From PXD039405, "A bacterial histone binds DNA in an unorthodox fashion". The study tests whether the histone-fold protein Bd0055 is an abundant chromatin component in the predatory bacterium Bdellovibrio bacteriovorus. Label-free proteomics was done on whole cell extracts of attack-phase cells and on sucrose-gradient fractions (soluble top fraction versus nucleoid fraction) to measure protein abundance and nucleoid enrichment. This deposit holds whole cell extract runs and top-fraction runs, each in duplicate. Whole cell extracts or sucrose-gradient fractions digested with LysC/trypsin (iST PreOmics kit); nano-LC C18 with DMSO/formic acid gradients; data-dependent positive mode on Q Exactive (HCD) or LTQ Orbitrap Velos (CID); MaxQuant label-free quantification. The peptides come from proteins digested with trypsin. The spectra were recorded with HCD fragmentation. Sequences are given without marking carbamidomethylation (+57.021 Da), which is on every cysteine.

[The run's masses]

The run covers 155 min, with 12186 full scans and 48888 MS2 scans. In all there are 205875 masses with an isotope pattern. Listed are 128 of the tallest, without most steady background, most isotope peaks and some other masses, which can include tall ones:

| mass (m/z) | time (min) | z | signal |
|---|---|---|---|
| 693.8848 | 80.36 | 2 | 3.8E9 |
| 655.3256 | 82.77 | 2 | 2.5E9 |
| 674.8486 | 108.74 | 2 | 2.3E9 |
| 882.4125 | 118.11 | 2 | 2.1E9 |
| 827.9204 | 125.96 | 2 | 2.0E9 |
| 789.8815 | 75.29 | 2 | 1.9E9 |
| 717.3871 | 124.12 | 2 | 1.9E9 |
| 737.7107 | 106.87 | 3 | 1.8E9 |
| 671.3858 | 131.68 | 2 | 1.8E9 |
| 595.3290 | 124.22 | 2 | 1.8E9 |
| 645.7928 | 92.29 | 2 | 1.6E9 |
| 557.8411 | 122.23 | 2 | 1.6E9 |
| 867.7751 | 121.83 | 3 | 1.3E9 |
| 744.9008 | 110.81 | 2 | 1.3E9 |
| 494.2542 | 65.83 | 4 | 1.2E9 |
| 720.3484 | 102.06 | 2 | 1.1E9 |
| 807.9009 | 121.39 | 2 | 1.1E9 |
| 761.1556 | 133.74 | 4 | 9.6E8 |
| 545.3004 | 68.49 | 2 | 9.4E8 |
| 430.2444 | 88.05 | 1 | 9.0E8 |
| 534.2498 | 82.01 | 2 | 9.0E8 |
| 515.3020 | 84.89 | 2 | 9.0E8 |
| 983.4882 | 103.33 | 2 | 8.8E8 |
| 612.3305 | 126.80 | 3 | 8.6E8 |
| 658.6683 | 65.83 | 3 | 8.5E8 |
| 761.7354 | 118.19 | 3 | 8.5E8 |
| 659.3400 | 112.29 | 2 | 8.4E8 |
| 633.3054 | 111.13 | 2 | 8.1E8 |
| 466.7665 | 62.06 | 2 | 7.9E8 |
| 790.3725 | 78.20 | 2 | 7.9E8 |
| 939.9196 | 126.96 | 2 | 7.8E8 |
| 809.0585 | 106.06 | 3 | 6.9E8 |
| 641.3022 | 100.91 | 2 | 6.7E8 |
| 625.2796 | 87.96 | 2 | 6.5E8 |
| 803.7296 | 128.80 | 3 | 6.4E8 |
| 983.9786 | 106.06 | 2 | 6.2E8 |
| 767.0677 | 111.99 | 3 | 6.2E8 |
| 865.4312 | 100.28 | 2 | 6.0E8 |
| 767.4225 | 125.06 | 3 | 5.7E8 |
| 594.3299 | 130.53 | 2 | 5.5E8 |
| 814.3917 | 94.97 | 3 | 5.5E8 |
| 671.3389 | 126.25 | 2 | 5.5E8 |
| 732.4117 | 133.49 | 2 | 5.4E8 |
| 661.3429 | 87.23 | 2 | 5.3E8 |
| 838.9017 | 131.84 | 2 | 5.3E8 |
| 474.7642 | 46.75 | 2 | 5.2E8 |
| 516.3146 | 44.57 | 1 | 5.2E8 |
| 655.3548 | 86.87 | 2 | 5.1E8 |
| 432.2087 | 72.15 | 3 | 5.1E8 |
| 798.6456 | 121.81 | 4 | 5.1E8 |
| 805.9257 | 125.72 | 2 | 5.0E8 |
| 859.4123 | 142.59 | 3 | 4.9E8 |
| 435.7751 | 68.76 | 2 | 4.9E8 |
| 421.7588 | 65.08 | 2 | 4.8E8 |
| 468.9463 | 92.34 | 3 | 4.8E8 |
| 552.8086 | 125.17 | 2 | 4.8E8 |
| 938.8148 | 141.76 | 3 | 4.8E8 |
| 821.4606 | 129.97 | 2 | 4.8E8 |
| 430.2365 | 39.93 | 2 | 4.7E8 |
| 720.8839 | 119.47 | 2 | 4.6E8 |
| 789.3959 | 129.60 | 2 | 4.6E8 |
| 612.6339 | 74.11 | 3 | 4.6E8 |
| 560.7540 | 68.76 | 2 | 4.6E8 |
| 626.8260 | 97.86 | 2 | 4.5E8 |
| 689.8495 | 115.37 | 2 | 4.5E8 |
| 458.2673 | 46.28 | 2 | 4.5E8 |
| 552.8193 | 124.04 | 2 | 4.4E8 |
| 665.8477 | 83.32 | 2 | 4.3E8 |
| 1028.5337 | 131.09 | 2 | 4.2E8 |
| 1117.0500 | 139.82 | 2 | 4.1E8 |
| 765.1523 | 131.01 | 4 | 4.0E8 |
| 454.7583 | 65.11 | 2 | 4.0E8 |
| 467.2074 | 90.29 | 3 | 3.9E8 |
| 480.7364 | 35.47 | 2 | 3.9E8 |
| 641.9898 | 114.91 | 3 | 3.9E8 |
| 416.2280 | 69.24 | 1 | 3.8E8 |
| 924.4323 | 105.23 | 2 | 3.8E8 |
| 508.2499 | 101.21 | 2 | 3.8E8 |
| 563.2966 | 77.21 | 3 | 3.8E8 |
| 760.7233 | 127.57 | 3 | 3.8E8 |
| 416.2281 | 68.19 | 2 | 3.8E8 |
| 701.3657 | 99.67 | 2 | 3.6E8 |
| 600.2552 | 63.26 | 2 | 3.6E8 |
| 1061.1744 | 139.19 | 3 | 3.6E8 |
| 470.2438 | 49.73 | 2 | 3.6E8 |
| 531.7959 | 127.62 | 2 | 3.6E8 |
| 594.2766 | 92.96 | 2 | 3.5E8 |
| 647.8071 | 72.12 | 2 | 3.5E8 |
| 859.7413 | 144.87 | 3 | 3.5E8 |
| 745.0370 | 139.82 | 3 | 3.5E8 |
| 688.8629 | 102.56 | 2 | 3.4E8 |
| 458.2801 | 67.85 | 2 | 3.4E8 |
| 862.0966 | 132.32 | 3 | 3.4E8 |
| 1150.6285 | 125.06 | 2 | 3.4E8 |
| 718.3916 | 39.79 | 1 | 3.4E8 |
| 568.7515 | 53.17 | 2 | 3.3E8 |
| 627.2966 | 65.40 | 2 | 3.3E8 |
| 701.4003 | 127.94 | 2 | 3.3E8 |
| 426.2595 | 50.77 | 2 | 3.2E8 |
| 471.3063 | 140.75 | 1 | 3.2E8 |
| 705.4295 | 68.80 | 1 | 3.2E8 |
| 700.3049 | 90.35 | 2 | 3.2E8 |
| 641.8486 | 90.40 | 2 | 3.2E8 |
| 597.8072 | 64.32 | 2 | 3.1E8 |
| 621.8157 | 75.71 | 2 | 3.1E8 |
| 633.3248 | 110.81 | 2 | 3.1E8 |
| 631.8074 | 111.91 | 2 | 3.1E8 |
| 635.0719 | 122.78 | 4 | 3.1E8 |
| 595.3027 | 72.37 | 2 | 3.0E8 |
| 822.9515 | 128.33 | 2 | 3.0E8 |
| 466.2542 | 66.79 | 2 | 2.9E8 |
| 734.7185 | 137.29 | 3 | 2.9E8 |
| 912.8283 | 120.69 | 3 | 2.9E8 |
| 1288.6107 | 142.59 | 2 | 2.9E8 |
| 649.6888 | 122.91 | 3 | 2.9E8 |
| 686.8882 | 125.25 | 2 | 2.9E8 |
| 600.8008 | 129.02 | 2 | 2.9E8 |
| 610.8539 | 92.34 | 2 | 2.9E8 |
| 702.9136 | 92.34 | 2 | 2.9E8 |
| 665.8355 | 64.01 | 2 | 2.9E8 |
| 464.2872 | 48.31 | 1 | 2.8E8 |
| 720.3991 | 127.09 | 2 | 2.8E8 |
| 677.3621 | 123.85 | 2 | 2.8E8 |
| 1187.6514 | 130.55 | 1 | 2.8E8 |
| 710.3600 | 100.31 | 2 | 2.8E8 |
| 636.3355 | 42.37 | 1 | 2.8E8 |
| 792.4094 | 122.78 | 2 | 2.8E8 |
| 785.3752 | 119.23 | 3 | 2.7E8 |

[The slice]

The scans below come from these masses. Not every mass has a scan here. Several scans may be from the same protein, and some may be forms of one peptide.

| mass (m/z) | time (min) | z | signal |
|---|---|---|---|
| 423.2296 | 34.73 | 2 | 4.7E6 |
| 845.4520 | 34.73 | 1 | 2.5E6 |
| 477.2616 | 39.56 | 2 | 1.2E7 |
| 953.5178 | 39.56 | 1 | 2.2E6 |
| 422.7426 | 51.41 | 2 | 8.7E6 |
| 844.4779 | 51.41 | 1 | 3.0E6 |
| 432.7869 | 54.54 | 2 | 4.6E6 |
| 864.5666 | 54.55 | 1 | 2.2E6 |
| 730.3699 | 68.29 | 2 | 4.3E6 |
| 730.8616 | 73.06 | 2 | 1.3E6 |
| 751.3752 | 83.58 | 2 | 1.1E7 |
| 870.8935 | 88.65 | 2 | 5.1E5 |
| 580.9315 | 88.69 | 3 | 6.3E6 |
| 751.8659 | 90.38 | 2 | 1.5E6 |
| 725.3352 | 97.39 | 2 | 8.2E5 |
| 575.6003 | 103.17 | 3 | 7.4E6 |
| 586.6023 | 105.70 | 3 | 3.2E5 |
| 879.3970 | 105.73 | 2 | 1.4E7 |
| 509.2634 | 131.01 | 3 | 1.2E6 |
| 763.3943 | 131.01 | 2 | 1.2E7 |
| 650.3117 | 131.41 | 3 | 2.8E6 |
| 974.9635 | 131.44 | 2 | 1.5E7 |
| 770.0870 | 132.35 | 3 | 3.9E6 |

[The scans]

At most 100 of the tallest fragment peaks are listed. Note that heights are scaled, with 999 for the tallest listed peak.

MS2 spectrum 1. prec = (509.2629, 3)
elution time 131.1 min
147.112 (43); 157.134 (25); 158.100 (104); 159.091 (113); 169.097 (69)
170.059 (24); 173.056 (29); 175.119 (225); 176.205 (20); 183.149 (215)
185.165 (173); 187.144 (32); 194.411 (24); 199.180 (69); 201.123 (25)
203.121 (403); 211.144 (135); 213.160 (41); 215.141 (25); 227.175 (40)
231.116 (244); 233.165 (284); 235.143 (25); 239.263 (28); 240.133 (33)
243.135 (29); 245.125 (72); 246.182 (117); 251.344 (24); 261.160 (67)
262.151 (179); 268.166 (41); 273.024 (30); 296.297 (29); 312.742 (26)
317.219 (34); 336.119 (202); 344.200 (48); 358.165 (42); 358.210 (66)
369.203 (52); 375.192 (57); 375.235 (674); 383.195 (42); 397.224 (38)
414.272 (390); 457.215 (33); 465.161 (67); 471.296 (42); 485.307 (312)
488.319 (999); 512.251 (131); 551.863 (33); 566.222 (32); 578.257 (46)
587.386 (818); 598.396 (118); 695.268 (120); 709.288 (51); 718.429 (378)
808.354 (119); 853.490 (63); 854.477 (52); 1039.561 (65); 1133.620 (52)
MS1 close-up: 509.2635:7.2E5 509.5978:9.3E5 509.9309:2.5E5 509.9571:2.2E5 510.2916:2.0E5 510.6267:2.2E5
Matched peaks: 173.056 int GD, 175.119 y1, 185.165 int VI-CO, 199.180 int II-CO, 201.123 int IS, 203.121 a2, 213.160 int VI, 215.141 int EL-CO, 227.175 int II, 231.116 b2, 243.135 int EL, 245.125 y2-NH3, 262.151 y2, 336.119 int YGD, 344.200 int LMV, 358.210 y3-NH3, 375.235 y3, 465.161 int YGDE, 471.296 y4-NH3, 488.319 y4, 566.222 b5, 587.386 y5, 695.268 b6, 718.429 y6, 808.354 b7
First choice: MVYGDELMVIISR
Confidence in the match: very high
From: Pmm protein (pmm, Q6MRQ8)
Probably co-isolated: FLPLWDGTIAPAVK, 3+, precursor 509.96. Ions: 147.112 y1, 246.182 y2, 261.160 b2, 317.219 y3, 414.272 y4, 485.307 y5, 598.396 y6

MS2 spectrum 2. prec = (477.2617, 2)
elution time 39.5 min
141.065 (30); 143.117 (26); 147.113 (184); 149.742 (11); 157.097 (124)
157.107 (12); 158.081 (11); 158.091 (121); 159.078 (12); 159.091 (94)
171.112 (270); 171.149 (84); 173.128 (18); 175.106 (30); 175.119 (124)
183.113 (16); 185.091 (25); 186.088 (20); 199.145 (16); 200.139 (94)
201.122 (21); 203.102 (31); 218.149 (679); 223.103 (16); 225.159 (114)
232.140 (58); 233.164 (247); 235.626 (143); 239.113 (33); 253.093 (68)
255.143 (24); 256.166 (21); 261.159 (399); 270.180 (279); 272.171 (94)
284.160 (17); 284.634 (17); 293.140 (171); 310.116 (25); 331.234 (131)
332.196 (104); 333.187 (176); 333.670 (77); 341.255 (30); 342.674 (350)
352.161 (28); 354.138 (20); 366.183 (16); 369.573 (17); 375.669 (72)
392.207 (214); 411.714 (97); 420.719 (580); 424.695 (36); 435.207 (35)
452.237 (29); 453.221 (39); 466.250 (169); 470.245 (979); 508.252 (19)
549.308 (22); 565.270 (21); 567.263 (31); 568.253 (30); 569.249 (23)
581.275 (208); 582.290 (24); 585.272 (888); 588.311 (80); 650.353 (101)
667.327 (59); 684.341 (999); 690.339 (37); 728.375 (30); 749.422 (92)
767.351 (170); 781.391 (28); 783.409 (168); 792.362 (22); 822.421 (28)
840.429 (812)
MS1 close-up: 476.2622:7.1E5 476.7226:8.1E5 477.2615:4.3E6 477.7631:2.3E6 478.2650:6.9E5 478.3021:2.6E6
Matched peaks: 141.065 int TG-H2O, 143.117 a2, 157.097 int GV, 157.107 y1-H2O, 158.091 y1-NH3, 159.078 int TG, 171.112 b2, 171.149 int VV-CO, 175.119 y1, 199.145 int VV, 232.140 y2, 235.626 y4^2+, 239.113 int HT, 253.093 int DH, 256.166 int GVV, 270.180 b3, 293.140 y5^2+, 333.187 y3, 333.670 y6-H2O^2+, 342.674 y6^2+, 352.161 int VDH, 354.138 int DHT, 392.207 y7^2+, 411.714 y8-H2O^2+, 420.719 y8^2+, 452.237 y4-H2O, 453.221 y4-NH3, 470.245 y4, 567.263 y5-H2O, 585.272 y5, 684.341 y6, 783.409 y7, 822.421 y8-H2O, 840.429 y8
First choice: IGVVDHTGR
Confidence in the match: very high
From: Pmm protein (pmm, Q6MRQ8)

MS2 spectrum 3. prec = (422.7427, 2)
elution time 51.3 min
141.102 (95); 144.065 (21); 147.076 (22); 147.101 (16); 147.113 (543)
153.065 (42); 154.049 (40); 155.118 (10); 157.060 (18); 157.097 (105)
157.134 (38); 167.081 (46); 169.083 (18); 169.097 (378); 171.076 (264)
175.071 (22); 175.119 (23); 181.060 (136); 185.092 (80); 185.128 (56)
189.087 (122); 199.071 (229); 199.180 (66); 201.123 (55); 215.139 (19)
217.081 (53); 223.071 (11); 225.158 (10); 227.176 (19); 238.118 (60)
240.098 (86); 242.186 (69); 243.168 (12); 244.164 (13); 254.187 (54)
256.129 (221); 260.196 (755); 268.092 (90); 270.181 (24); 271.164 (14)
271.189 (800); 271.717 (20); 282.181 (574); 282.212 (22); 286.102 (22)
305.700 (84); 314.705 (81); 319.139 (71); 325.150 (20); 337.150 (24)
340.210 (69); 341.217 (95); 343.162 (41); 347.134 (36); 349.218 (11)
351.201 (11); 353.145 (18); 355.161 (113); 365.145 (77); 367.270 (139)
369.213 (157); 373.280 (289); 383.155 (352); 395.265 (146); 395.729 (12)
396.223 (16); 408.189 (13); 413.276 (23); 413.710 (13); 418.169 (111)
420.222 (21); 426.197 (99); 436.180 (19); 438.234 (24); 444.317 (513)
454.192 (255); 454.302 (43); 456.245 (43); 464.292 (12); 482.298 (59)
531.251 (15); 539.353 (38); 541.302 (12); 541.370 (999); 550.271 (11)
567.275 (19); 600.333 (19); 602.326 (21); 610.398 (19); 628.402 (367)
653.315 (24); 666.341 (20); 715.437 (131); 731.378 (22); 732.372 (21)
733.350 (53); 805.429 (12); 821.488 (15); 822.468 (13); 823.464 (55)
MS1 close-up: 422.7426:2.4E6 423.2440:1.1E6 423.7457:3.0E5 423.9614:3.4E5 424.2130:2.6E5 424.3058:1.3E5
Matched peaks: 141.102 int PA-CO, 147.076 int SS-CO, 147.113 y1, 157.060 int SS-H2O, 157.097 int SP-CO, 157.134 int AI-CO, 167.081 int SP-H2O, 169.097 int PA, 175.071 int SS, 185.092 int SP, 185.128 int AI, 189.087 a2, 199.071 b2-H2O, 199.180 int II-CO, 217.081 b2, 227.176 int II, 238.118 int SPA-H2O, 242.186 y2-H2O, 243.168 y2-NH3, 256.129 int SPA, 260.196 y2, 271.189 y5^2+, 282.181 int PAI, 286.102 b3-H2O, 305.700 y6-H2O^2+, 314.705 y6^2+, 343.162 int SSPA, 349.218 y7-H2O^2+, 369.213 int SPAI, 373.280 y3, 383.155 b4-H2O, 395.265 int PAII, 444.317 y4, 454.192 b5-H2O, 541.370 y5, 567.275 b6-H2O, 628.402 y6, 715.437 y7
First choice: ESSPAIIK
Confidence in the match: very high
From: Pmm protein (pmm, Q6MRQ8)

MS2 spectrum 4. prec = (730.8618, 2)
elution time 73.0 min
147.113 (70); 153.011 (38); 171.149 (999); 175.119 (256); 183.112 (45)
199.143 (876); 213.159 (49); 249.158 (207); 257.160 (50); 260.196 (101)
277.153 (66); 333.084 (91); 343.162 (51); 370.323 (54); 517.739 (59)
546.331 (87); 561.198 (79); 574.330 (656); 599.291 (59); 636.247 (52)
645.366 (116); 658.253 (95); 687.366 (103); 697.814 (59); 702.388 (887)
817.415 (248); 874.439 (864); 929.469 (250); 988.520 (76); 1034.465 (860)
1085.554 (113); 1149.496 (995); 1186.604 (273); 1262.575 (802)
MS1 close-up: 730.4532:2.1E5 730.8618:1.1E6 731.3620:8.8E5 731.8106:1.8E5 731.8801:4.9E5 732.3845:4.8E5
Matched peaks: 171.149 a2, 175.119 y1, 199.143 b2, 213.159 int VL, 257.160 y2-NH3, 333.084 int DCG, 517.739 y11^2+, 574.330 y6, 645.366 y7, 702.388 y8, 817.415 y9, 874.439 y10, 1034.465 y11, 1149.496 y12, 1262.575 y13
First choice: VVLDCGN(deam)GAGGSVVR
Confidence in the match: very high
From: Pmm protein (pmm, Q6MRQ8)

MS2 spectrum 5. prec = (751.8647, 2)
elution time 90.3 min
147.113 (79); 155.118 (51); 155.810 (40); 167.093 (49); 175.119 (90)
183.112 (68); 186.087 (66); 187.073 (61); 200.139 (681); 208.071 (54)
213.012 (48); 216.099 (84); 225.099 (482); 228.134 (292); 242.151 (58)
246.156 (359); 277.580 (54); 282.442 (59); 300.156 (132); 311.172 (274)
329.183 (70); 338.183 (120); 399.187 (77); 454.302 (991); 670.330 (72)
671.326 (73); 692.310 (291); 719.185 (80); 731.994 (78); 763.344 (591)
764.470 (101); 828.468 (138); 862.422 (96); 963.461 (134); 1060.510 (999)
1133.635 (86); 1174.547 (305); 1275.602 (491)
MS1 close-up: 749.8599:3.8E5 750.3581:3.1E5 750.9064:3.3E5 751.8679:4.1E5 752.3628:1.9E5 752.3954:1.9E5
Matched peaks: no assignments
First choice: no peptide assigned

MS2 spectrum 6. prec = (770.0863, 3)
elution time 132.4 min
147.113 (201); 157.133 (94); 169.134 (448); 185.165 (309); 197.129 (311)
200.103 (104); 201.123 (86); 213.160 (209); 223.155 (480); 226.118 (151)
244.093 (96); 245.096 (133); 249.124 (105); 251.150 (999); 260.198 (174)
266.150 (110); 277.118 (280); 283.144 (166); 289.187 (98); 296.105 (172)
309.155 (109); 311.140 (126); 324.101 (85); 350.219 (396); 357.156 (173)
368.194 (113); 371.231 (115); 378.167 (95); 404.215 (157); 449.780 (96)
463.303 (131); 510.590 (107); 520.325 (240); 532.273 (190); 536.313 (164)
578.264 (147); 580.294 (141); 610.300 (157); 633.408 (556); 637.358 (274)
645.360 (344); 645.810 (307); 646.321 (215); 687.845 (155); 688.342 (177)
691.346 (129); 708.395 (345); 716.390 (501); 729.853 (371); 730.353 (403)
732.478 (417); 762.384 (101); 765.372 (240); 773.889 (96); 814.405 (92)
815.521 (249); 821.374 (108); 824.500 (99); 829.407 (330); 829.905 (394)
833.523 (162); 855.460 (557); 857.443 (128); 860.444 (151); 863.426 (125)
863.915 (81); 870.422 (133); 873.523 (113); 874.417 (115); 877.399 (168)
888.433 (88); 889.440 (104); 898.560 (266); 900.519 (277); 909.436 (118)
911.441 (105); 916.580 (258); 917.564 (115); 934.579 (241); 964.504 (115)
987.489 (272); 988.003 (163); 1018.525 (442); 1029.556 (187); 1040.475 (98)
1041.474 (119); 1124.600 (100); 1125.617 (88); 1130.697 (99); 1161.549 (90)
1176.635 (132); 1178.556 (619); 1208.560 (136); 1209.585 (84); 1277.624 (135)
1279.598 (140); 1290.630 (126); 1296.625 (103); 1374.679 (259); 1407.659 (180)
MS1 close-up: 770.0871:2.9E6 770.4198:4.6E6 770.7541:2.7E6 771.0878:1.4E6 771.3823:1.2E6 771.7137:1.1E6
Matched peaks: 147.113 y1, 185.165 a2, 213.160 b2, 260.198 y2, 350.219 b3, 357.156 int PVC, 371.231 y3-H2O, 378.167 int TFE, 463.303 b4, 520.325 b5, 536.313 y4, 633.408 b6, 637.358 y5, 687.845 y11^2+, 688.342 y11^2+ isotope, 708.395 y6, 729.853 y12-NH3^2+, 730.353 y12-NH3^2+ isotope, 732.478 b7, 815.521 b8-H2O, 829.905 y14-NH3^2+, 833.523 b8, 855.460 y7, 934.579 b9, 1018.525 y8, 1130.697 b11, 1178.556 y9, 1277.624 y10, 1374.679 y11
First choice: VIHLGLVTTPVCYFATFELK
Confidence in the match: very high
From: Pmm protein (pmm, Q6MRQ8)

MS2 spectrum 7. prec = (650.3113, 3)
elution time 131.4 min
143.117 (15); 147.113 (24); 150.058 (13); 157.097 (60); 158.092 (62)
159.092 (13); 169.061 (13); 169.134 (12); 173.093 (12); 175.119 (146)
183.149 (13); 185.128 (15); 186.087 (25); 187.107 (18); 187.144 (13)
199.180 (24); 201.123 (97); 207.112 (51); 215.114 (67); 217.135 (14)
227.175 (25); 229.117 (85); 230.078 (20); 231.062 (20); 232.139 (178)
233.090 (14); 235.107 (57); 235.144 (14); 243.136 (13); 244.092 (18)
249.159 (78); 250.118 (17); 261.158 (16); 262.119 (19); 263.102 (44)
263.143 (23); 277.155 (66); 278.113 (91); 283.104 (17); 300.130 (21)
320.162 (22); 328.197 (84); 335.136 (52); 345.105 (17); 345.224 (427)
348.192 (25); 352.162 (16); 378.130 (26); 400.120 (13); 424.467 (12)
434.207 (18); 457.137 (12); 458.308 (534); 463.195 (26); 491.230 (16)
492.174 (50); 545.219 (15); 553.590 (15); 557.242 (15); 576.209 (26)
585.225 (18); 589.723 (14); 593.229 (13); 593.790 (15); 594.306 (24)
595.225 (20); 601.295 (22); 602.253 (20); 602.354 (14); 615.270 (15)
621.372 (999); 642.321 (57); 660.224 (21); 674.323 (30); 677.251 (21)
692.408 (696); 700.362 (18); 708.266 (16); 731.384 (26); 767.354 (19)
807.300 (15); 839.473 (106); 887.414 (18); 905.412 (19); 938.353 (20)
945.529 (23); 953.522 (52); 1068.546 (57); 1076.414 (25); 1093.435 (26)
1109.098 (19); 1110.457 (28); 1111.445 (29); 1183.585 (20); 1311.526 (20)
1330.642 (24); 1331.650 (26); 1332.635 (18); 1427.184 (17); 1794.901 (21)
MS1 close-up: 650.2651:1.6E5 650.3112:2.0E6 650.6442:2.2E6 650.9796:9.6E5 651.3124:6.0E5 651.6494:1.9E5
Matched peaks: 157.097 b2, 158.092 y1-NH3, 175.119 y1, 186.087 int GQ, 199.180 int LL-CO, 207.112 int AY-CO, 215.114 y2-NH3, 227.175 int LL, 230.078 int DN, 231.062 int DD, 232.139 y2, 235.107 int AY, 249.159 int YL-CO, 250.118 int YN-CO, 262.119 int NF, 263.102 int FD, 277.155 int YL, 278.113 int YN, 300.130 int NGQ, 320.162 b3, 328.197 y3-NH3, 335.136 int YNG, 345.105 int DDN, 345.224 y3, 348.192 int AYL, 378.130 int FDD, 434.207 b4, 458.308 y4, 463.195 int YNGQ, 491.230 b5, 492.174 int FDDN, 602.253 b6-NH3, 621.372 y5, 692.408 y6, 839.473 y7, 953.522 y8, 1068.546 y9, 1110.457 b10, 1183.585 y10, 1311.526 b12-NH3, 1330.642 y11, 1331.650 y11 isotope
First choice: GVYNGQFDDNFAYLLGR
Confidence in the match: very high
From: Pmm protein (pmm, Q6MRQ8)

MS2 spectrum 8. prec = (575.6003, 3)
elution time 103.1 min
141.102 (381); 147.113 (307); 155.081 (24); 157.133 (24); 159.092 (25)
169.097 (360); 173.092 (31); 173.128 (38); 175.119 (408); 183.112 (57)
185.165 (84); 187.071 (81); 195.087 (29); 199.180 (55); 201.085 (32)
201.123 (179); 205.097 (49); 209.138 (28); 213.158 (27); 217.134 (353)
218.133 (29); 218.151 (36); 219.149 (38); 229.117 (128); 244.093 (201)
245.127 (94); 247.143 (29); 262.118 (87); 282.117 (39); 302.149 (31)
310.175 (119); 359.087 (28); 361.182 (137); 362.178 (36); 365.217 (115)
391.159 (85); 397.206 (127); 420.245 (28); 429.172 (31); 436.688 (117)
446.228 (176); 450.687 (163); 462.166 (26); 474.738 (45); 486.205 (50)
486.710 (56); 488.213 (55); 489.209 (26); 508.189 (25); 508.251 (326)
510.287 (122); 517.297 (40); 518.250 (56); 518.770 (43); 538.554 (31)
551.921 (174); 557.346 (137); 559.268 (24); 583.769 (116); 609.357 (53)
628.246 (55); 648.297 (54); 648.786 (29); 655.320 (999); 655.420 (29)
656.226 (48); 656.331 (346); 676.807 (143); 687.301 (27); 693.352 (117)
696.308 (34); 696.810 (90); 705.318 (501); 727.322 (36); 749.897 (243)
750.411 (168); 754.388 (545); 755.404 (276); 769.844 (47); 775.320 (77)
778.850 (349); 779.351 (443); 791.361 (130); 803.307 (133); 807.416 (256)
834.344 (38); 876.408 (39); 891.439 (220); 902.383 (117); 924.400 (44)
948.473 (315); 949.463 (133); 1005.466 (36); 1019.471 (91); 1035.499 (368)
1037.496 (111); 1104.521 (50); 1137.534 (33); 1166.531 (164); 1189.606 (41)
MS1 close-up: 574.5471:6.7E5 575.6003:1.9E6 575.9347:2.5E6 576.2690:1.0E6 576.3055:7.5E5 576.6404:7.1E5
Matched peaks: 141.102 a2, 169.097 b2, 175.119 y1, 187.071 int GE, 195.087 int GH, 205.097 int FG, 217.134 int PF-CO, 219.149 int VF-CO, 244.093 int GGE, 245.127 int PF, 247.143 int VF, 262.118 int FGG, 302.149 int PFG, 361.182 y3, 391.159 int FGGE, 446.228 y7^2+, 474.738 y8^2+, 486.205 b10^2+, 486.710 b10^2+ isotope, 488.213 int PFGGE, 508.251 y4, 518.250 y9^2+, 551.921 y15^3+, 583.769 y10^2+, 648.297 y11^2+, 655.320 y5, 676.807 y12^2+, 696.308 y13-H2O^2+, 696.810 y13-NH3^2+, 705.318 y13^2+, 754.388 y6, 769.844 y14-H2O^2+, 778.850 y14^2+, 779.351 y14^2+ isotope, 834.344 b9, 891.439 y7, 948.473 y8, 1035.499 y9, 1166.531 y10
First choice: APFGGEMSGHVFFADR
Confidence in the match: very high
From: Pmm protein (pmm, Q6MRQ8)

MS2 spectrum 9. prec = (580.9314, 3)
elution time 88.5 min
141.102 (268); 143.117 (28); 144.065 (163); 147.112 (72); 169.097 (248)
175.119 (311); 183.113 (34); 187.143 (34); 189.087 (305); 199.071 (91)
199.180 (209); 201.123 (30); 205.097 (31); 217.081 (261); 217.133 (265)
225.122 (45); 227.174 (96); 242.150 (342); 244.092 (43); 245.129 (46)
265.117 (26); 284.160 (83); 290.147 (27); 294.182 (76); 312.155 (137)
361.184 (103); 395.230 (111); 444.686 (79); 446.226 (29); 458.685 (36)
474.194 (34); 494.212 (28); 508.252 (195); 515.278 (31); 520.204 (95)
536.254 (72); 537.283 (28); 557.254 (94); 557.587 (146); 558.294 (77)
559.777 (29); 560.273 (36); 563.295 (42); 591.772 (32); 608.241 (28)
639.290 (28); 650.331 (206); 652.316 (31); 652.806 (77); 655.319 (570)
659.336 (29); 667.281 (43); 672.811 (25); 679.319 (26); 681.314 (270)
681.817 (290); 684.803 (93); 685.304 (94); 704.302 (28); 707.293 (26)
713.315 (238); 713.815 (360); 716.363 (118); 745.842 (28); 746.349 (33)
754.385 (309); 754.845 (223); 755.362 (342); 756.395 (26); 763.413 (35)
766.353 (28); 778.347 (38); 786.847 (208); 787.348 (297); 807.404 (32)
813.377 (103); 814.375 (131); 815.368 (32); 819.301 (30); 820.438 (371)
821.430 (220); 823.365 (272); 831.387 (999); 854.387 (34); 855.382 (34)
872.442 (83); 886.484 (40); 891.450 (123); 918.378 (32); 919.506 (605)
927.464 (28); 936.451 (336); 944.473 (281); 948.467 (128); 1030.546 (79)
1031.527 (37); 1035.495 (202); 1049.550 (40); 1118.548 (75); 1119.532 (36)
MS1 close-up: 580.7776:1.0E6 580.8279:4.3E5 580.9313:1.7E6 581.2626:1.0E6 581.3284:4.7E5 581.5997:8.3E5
Against scan 8, this peptide measures about 15.99 Da heavier. Recurring here: that scan's y3, y4, y5, y6, y7, y7^2+, y8 and y9. Shifted by that mass, divided by the ion's charge: scan 8's y10^2+ to 591.772, y12^2+ to 684.803, y13^2+ to 713.315, y14^2+ to 786.847, y15^3+ to 557.254.
Matched peaks: 141.102 a2, 169.097 b2, 175.119 y1, 244.092 int GGE, 290.147 y2, 361.184 y3, 446.226 y7^2+, 508.252 y4, 557.254 y15^3+, 557.587 y15^3+ isotope, 559.777 y10-CH4SO^2+, 591.772 y10^2+, 652.806 y12-CH4SO^2+, 655.319 y5, 681.314 y13-CH4SO^2+, 681.817 y13-CH4SO^2+ isotope, 684.803 y12^2+, 685.304 y12^2+ isotope, 704.302 y13-H2O^2+, 713.315 y13^2+, 713.815 y13^2+ isotope, 754.385 y6, 754.845 y14-CH4SO^2+, 786.847 y14^2+, 787.348 y14^2+ isotope, 891.450 y7, 948.467 y8, 1035.495 y9
First choice: APFGGEM(ox)SGHVFFADR
Confidence in the match: very high
From: Pmm protein (pmm, Q6MRQ8)

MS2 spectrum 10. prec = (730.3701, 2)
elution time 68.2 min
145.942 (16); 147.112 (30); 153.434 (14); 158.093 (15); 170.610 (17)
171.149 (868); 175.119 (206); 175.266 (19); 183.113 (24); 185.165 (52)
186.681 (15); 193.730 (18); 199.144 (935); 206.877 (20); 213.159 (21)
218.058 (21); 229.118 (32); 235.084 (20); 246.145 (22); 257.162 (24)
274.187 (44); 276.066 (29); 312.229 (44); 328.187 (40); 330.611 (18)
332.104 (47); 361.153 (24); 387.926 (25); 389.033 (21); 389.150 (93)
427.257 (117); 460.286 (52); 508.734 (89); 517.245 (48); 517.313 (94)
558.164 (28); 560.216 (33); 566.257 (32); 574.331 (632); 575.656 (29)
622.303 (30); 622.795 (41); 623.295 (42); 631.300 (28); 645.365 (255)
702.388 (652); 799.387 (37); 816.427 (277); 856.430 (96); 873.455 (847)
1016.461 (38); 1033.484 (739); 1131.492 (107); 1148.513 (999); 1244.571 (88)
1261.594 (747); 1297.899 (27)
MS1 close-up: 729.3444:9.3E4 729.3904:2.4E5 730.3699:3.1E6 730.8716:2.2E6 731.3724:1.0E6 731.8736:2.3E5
Relative to scan 4, the neutral mass is about 0.98 Da lighter. Shared peaks include scan 4's b2, y1, y6, y7 and y8. Moved by the same mass, divided by the ion's charge: that scan's y9 to 816.427, y10 to 873.455, y11 to 1033.484, y11^2+ to 517.245, y12 to 1148.513.
Matched peaks: 158.093 y1-NH3, 171.149 a2, 175.119 y1, 185.165 int VL-CO, 199.144 b2, 213.159 int VL, 218.058 int CG, 229.118 int LD, 257.162 y2-NH3, 274.187 y2, 276.066 int DC, 312.229 b3, 328.187 int VLD, 332.104 int CGN, 389.150 int LDC, 427.257 b4, 460.286 y4, 508.734 y11-NH3^2+, 517.245 y11^2+, 517.313 y5, 574.331 y6, 631.300 y13^2+, 645.365 y7, 702.388 y8, 816.427 y9, 856.430 y10-NH3, 873.455 y10, 1016.461 y11-NH3, 1033.484 y11, 1131.492 y12-NH3, 1148.513 y12, 1244.571 y13-NH3, 1261.594 y13
First choice: VVLDCGNGAGGSVVR
Confidence in the match: very high
From: Pmm protein (pmm, Q6MRQ8)

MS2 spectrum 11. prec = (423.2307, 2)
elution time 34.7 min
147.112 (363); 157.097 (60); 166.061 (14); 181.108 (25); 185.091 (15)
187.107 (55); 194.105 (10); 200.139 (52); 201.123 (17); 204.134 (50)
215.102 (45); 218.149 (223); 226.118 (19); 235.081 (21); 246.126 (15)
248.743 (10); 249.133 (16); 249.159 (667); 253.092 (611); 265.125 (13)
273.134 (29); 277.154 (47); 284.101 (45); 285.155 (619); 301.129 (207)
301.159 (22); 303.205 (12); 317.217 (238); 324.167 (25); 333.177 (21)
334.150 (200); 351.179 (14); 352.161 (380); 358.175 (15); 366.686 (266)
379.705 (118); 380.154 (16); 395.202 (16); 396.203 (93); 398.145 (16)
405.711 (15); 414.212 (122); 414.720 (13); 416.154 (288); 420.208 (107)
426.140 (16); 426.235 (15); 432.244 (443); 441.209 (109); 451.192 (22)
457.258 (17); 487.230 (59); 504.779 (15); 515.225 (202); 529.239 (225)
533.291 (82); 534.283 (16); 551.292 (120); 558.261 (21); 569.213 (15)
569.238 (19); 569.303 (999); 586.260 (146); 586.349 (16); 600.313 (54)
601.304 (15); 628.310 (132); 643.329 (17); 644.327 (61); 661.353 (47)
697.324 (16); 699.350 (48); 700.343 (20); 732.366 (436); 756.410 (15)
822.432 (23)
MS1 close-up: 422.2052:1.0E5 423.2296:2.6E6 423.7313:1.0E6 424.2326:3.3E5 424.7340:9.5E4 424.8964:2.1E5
Matched peaks: 147.112 y1, 187.107 int DV-CO, 200.139 y2-H2O, 201.123 y2-NH3, 215.102 int DV, 218.149 y2, 249.159 a2, 253.092 int HD, 265.125 b4^2+, 273.134 int YH-CO, 277.154 b2, 285.155 y5^2+, 301.129 int YH, 317.217 y3, 352.161 int HDV, 358.175 y6-NH3^2+, 366.686 y6^2+, 396.203 b3-H2O, 414.212 b3, 414.720 precursor-NH3^2+, 416.154 int YHD, 432.244 y4, 515.225 int YHDV, 529.239 b4, 551.292 y5-H2O, 569.303 y5, 600.313 a5, 628.310 b5, 699.350 b6, 732.366 y6
First choice: LYHDVAK
Confidence in the match: very high
From: Pmm protein (pmm, Q6MRQ8)
Probably co-isolated: SPQISGEK, 2+, precursor 423.22. Ions: 185.091 b2, 333.177 y3, 420.208 y4, 426.235 b4, 533.291 y5, 661.353 y6

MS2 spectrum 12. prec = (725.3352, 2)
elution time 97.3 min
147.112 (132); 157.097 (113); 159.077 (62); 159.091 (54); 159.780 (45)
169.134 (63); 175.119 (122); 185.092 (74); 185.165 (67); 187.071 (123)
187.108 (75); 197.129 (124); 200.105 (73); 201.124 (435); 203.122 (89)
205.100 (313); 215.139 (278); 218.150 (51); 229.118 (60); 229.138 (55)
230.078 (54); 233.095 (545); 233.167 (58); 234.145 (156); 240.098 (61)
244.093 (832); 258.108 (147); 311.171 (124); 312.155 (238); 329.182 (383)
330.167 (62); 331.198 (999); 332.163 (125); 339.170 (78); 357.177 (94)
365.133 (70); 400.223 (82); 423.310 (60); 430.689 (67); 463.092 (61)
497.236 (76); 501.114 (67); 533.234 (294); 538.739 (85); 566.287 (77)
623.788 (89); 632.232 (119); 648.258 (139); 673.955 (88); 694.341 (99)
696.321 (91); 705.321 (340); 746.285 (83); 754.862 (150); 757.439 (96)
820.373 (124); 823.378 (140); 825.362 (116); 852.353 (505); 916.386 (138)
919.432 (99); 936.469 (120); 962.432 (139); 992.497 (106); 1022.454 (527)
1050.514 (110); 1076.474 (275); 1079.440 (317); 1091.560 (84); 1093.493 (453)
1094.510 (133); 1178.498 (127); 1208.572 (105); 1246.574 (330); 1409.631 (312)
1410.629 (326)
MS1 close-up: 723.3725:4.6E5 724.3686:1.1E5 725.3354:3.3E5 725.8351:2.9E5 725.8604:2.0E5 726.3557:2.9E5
Matched peaks: 159.077 a2, 175.119 y1, 187.071 b2, 240.098 b3-H2O, 244.093 int GDA, 258.108 b3, 329.182 a4, 339.170 b4-H2O, 357.177 b4, 533.234 y5, 538.739 y11-NH3^2+, 623.788 y13-NH3^2+, 648.258 y6, 852.353 y8, 1022.454 y10, 1076.474 y11-NH3, 1093.493 y11, 1246.574 y13-NH3
First choice: EGAVAGIGFDGDADR
Confidence in the match: very high
From: Pmm protein (pmm, Q6MRQ8)

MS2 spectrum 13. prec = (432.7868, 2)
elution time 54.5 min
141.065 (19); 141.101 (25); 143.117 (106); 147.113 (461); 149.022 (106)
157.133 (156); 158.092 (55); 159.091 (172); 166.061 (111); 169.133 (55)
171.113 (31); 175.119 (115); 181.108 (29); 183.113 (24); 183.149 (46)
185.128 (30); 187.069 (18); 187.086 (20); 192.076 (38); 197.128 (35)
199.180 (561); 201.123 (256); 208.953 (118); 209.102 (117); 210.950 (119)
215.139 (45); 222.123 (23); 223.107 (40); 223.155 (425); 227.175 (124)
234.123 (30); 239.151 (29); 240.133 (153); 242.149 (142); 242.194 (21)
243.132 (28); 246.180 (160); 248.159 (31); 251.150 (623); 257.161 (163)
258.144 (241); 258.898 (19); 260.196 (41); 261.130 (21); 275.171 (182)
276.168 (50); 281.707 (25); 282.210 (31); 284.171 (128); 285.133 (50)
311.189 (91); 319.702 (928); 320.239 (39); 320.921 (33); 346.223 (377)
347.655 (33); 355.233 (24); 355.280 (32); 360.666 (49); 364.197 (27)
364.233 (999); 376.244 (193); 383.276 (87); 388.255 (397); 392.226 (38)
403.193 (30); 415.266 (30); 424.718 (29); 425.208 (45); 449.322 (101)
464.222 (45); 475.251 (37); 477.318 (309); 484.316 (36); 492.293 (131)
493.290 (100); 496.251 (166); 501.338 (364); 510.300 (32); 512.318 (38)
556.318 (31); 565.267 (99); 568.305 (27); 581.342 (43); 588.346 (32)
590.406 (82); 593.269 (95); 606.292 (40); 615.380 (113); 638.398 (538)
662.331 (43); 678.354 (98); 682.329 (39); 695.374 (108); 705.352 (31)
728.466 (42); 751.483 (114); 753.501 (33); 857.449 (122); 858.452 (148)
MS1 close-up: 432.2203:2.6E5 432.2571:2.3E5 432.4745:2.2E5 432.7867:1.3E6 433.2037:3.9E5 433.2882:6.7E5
Matched peaks: 147.113 y1, 199.180 a2, 223.155 int LH-CO, 227.175 b2, 242.149 int IQ, 251.150 int LH, 257.161 y2-H2O, 258.144 y2-NH3, 275.171 y2, 311.189 y5-NH3^2+, 319.702 y5^2+, 346.223 b3-H2O, 355.233 int IIQ, 364.233 b3, 376.244 y6^2+, 388.255 y3, 449.322 a4, 477.318 b4, 484.316 y4-NH3, 492.293 int HIIQ, 501.338 y4, 590.406 b5, 638.398 y5, 751.483 y6
First choice: LLHIIQK
Confidence in the match: very high
From: Pmm protein (pmm, Q6MRQ8)

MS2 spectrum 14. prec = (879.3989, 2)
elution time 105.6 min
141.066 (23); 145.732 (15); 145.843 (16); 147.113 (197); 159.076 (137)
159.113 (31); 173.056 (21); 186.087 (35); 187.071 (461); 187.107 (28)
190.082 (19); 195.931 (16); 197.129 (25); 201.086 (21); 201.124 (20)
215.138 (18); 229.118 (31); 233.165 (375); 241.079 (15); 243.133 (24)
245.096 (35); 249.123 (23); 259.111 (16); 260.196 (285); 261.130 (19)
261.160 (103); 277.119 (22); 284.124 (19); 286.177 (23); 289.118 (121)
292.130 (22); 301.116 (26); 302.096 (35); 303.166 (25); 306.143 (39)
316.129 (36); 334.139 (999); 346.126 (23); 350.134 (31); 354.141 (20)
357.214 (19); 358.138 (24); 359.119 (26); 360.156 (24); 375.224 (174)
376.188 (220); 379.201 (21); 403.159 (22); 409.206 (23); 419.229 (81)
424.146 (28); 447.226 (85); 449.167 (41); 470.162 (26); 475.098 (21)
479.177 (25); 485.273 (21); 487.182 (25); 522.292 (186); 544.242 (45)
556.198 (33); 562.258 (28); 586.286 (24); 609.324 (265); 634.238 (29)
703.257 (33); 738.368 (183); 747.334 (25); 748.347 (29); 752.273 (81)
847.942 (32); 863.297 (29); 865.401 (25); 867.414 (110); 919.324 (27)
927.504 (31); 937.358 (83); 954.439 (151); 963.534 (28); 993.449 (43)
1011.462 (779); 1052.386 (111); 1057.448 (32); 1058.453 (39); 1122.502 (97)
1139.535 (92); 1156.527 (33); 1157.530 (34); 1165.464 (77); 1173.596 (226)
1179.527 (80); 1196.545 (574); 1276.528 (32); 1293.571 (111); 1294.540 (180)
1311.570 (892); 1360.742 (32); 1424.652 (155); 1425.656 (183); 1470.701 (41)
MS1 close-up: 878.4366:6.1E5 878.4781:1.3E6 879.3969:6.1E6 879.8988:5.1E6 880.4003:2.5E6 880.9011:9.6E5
Matched peaks: 147.113 y1, 159.076 a2, 173.056 int DG, 186.087 int GQ, 187.071 b2, 201.124 int ID-CO, 229.118 int ID, 233.165 int FI-CO, 249.123 int EF-CO, 260.196 y2, 261.160 int FI, 277.119 int EF, 301.116 int DGQ, 306.143 a3, 316.129 b3-H2O, 334.139 b3, 346.126 int SEE, 350.134 int SFD, 357.214 y3-H2O, 358.138 int DGQG, 375.224 y3, 376.188 int FID, 419.229 a4, 447.226 b4, 479.177 int ESFD, 522.292 y4, 544.242 b5-H2O, 609.324 y5, 738.368 y6, 747.334 b7, 867.414 y7, 954.439 y8, 993.449 y9-H2O, 1011.462 y9, 1122.502 y10-NH3, 1179.527 y11-NH3, 1196.545 y11, 1293.571 y12-H2O, 1294.540 y12-NH3, 1311.570 y12, 1424.652 y13, 1425.656 y13 isotope
First choice: GEFIDGQGSEESFDIK
Confidence in the match: very high
From: Pmm protein (pmm, Q6MRQ8)

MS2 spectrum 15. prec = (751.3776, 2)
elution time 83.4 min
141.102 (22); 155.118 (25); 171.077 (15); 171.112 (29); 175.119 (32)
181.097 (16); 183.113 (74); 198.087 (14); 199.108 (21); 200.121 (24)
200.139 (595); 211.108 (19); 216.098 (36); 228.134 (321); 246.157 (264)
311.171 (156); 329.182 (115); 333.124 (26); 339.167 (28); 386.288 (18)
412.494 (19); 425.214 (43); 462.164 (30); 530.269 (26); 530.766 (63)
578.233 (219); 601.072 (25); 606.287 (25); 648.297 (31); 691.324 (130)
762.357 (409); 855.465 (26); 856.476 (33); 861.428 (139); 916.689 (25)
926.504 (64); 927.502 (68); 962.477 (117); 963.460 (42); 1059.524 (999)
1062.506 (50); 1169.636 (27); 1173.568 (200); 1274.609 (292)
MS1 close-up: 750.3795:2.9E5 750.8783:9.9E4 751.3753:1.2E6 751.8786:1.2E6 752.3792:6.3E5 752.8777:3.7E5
Matched peaks: 171.112 int VA, 175.119 y1, 181.097 int PT-H2O, 198.087 int TN-H2O, 199.108 int PT, 200.139 a2, 211.108 b2-NH3, 216.098 int TN, 228.134 b2, 246.157 y2, 311.171 b3-H2O, 329.182 b3, 425.214 b4-H2O, 530.269 y10^2+, 578.233 y5, 691.324 y6, 762.357 y7, 861.428 y8, 962.477 y9, 1059.524 y10, 1173.568 y11, 1274.609 y12
First choice: NITNPTVALGCDAR
Confidence in the match: very high
From: Pmm protein (pmm, Q6MRQ8)
Probably co-isolated: M(ox)GQEIAGVIEANPR, 2+, precursor 750.88. Ions: 333.124 b3, 462.164 b4, 855.465 y8, 926.504 y9

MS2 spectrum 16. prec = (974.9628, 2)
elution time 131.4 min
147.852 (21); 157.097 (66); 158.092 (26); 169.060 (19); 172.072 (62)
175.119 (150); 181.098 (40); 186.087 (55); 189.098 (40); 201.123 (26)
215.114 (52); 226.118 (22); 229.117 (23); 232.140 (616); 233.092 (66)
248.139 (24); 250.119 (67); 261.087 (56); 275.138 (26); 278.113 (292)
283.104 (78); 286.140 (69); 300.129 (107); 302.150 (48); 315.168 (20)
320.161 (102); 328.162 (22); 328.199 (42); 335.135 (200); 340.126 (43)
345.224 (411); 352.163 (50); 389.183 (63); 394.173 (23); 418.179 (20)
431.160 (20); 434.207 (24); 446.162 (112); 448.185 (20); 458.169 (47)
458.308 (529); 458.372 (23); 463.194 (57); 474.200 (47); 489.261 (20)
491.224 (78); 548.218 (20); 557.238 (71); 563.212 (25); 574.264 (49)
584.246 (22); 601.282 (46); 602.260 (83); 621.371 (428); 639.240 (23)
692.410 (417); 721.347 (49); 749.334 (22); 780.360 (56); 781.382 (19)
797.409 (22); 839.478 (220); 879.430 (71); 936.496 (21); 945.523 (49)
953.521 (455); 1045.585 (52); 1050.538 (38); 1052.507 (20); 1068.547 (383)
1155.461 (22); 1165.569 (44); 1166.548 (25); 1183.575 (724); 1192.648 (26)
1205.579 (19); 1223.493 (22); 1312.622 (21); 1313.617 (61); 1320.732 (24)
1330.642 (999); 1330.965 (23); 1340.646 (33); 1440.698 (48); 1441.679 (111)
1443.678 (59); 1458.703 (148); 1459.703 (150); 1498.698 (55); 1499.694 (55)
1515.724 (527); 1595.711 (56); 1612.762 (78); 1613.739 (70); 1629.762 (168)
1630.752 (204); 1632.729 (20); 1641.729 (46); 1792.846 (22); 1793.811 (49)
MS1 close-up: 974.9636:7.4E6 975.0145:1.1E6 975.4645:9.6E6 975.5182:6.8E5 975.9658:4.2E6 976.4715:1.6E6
Same neutral mass as scan 7, at another charge and at about the same time. The peaks in common include that scan's y4, y5, y6, y7, y8, y9, y10 and y11.
Matched peaks: 157.097 b2, 158.092 y1-NH3, 172.072 int NG, 175.119 y1, 186.087 int GQ, 215.114 y2-NH3, 232.140 y2, 250.119 int YN-CO, 278.113 int YN, 300.129 int NGQ, 302.150 b3-H2O, 320.161 b3, 328.199 y3-NH3, 335.135 int YNG, 345.224 y3, 434.207 b4, 448.185 int GQFD, 458.308 y4, 463.194 int YNGQ, 474.200 b5-NH3, 491.224 b5, 602.260 b6-NH3, 621.371 y5, 692.410 y6, 721.347 y12-NH3^2+, 839.478 y7, 936.496 y8-NH3, 953.521 y8, 1050.538 y9-H2O, 1068.547 y9, 1165.569 y10-H2O, 1166.548 y10-NH3, 1183.575 y10, 1312.622 y11-H2O, 1313.617 y11-NH3, 1330.642 y11, 1440.698 y12-H2O, 1441.679 y12-NH3, 1458.703 y12, 1459.703 y12 isotope, 1498.698 y13-NH3, 1499.694 y13-NH3 isotope, 1515.724 y13, 1629.762 y14, 1630.752 y14 isotope
First choice: GVYNGQFDDNFAYLLGR
Confidence in the match: very high
From: Pmm protein (pmm, Q6MRQ8)

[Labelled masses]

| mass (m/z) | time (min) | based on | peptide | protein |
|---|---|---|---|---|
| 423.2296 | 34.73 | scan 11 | LYHDVAK | pmm |
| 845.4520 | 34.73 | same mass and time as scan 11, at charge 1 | LYHDVAK | pmm |
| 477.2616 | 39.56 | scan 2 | IGVVDHTGR | pmm |
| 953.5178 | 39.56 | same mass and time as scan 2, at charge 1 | IGVVDHTGR | pmm |
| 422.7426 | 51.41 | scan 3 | ESSPAIIK | pmm |
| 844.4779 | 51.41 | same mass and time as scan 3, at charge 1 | ESSPAIIK | pmm |
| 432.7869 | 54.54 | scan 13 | LLHIIQK | pmm |
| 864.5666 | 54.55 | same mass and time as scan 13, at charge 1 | LLHIIQK | pmm |
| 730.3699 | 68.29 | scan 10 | VVLDCGNGAGGSVVR | pmm |
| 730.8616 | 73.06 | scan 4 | VVLDCGN(deam)GAGGSVVR | pmm |
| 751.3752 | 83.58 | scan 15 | NITNPTVALGCDAR | pmm |
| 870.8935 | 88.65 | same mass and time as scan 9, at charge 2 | APFGGEM(ox)SGHVFFADR | pmm |
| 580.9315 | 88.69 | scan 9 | APFGGEM(ox)SGHVFFADR | pmm |
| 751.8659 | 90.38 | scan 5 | unknown | - |
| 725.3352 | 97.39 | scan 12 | EGAVAGIGFDGDADR | pmm |
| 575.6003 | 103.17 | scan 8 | APFGGEMSGHVFFADR | pmm |
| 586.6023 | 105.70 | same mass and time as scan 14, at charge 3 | GEFIDGQGSEESFDIK | pmm |
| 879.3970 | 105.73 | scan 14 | GEFIDGQGSEESFDIK | pmm |
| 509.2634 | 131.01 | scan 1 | MVYGDELMVIISR | pmm |
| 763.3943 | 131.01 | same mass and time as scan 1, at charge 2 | MVYGDELMVIISR | pmm |
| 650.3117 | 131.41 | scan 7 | GVYNGQFDDNFAYLLGR | pmm |
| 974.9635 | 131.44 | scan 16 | GVYNGQFDDNFAYLLGR | pmm |
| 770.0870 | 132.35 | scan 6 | VIHLGLVTTPVCYFATFELK | pmm |

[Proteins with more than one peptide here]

- Scans 1, 2, 3, 4, 6, 7, 8, 9, 10, 11, 12, 13, 14, 15 and 16: 12 peptides of Pmm protein (pmm, Q6MRQ8). These scans cover residues 14-30, 41-62, 75-94, 130-152, 171-185, 229-265, 286-292 and 316-331 of its 455 residues.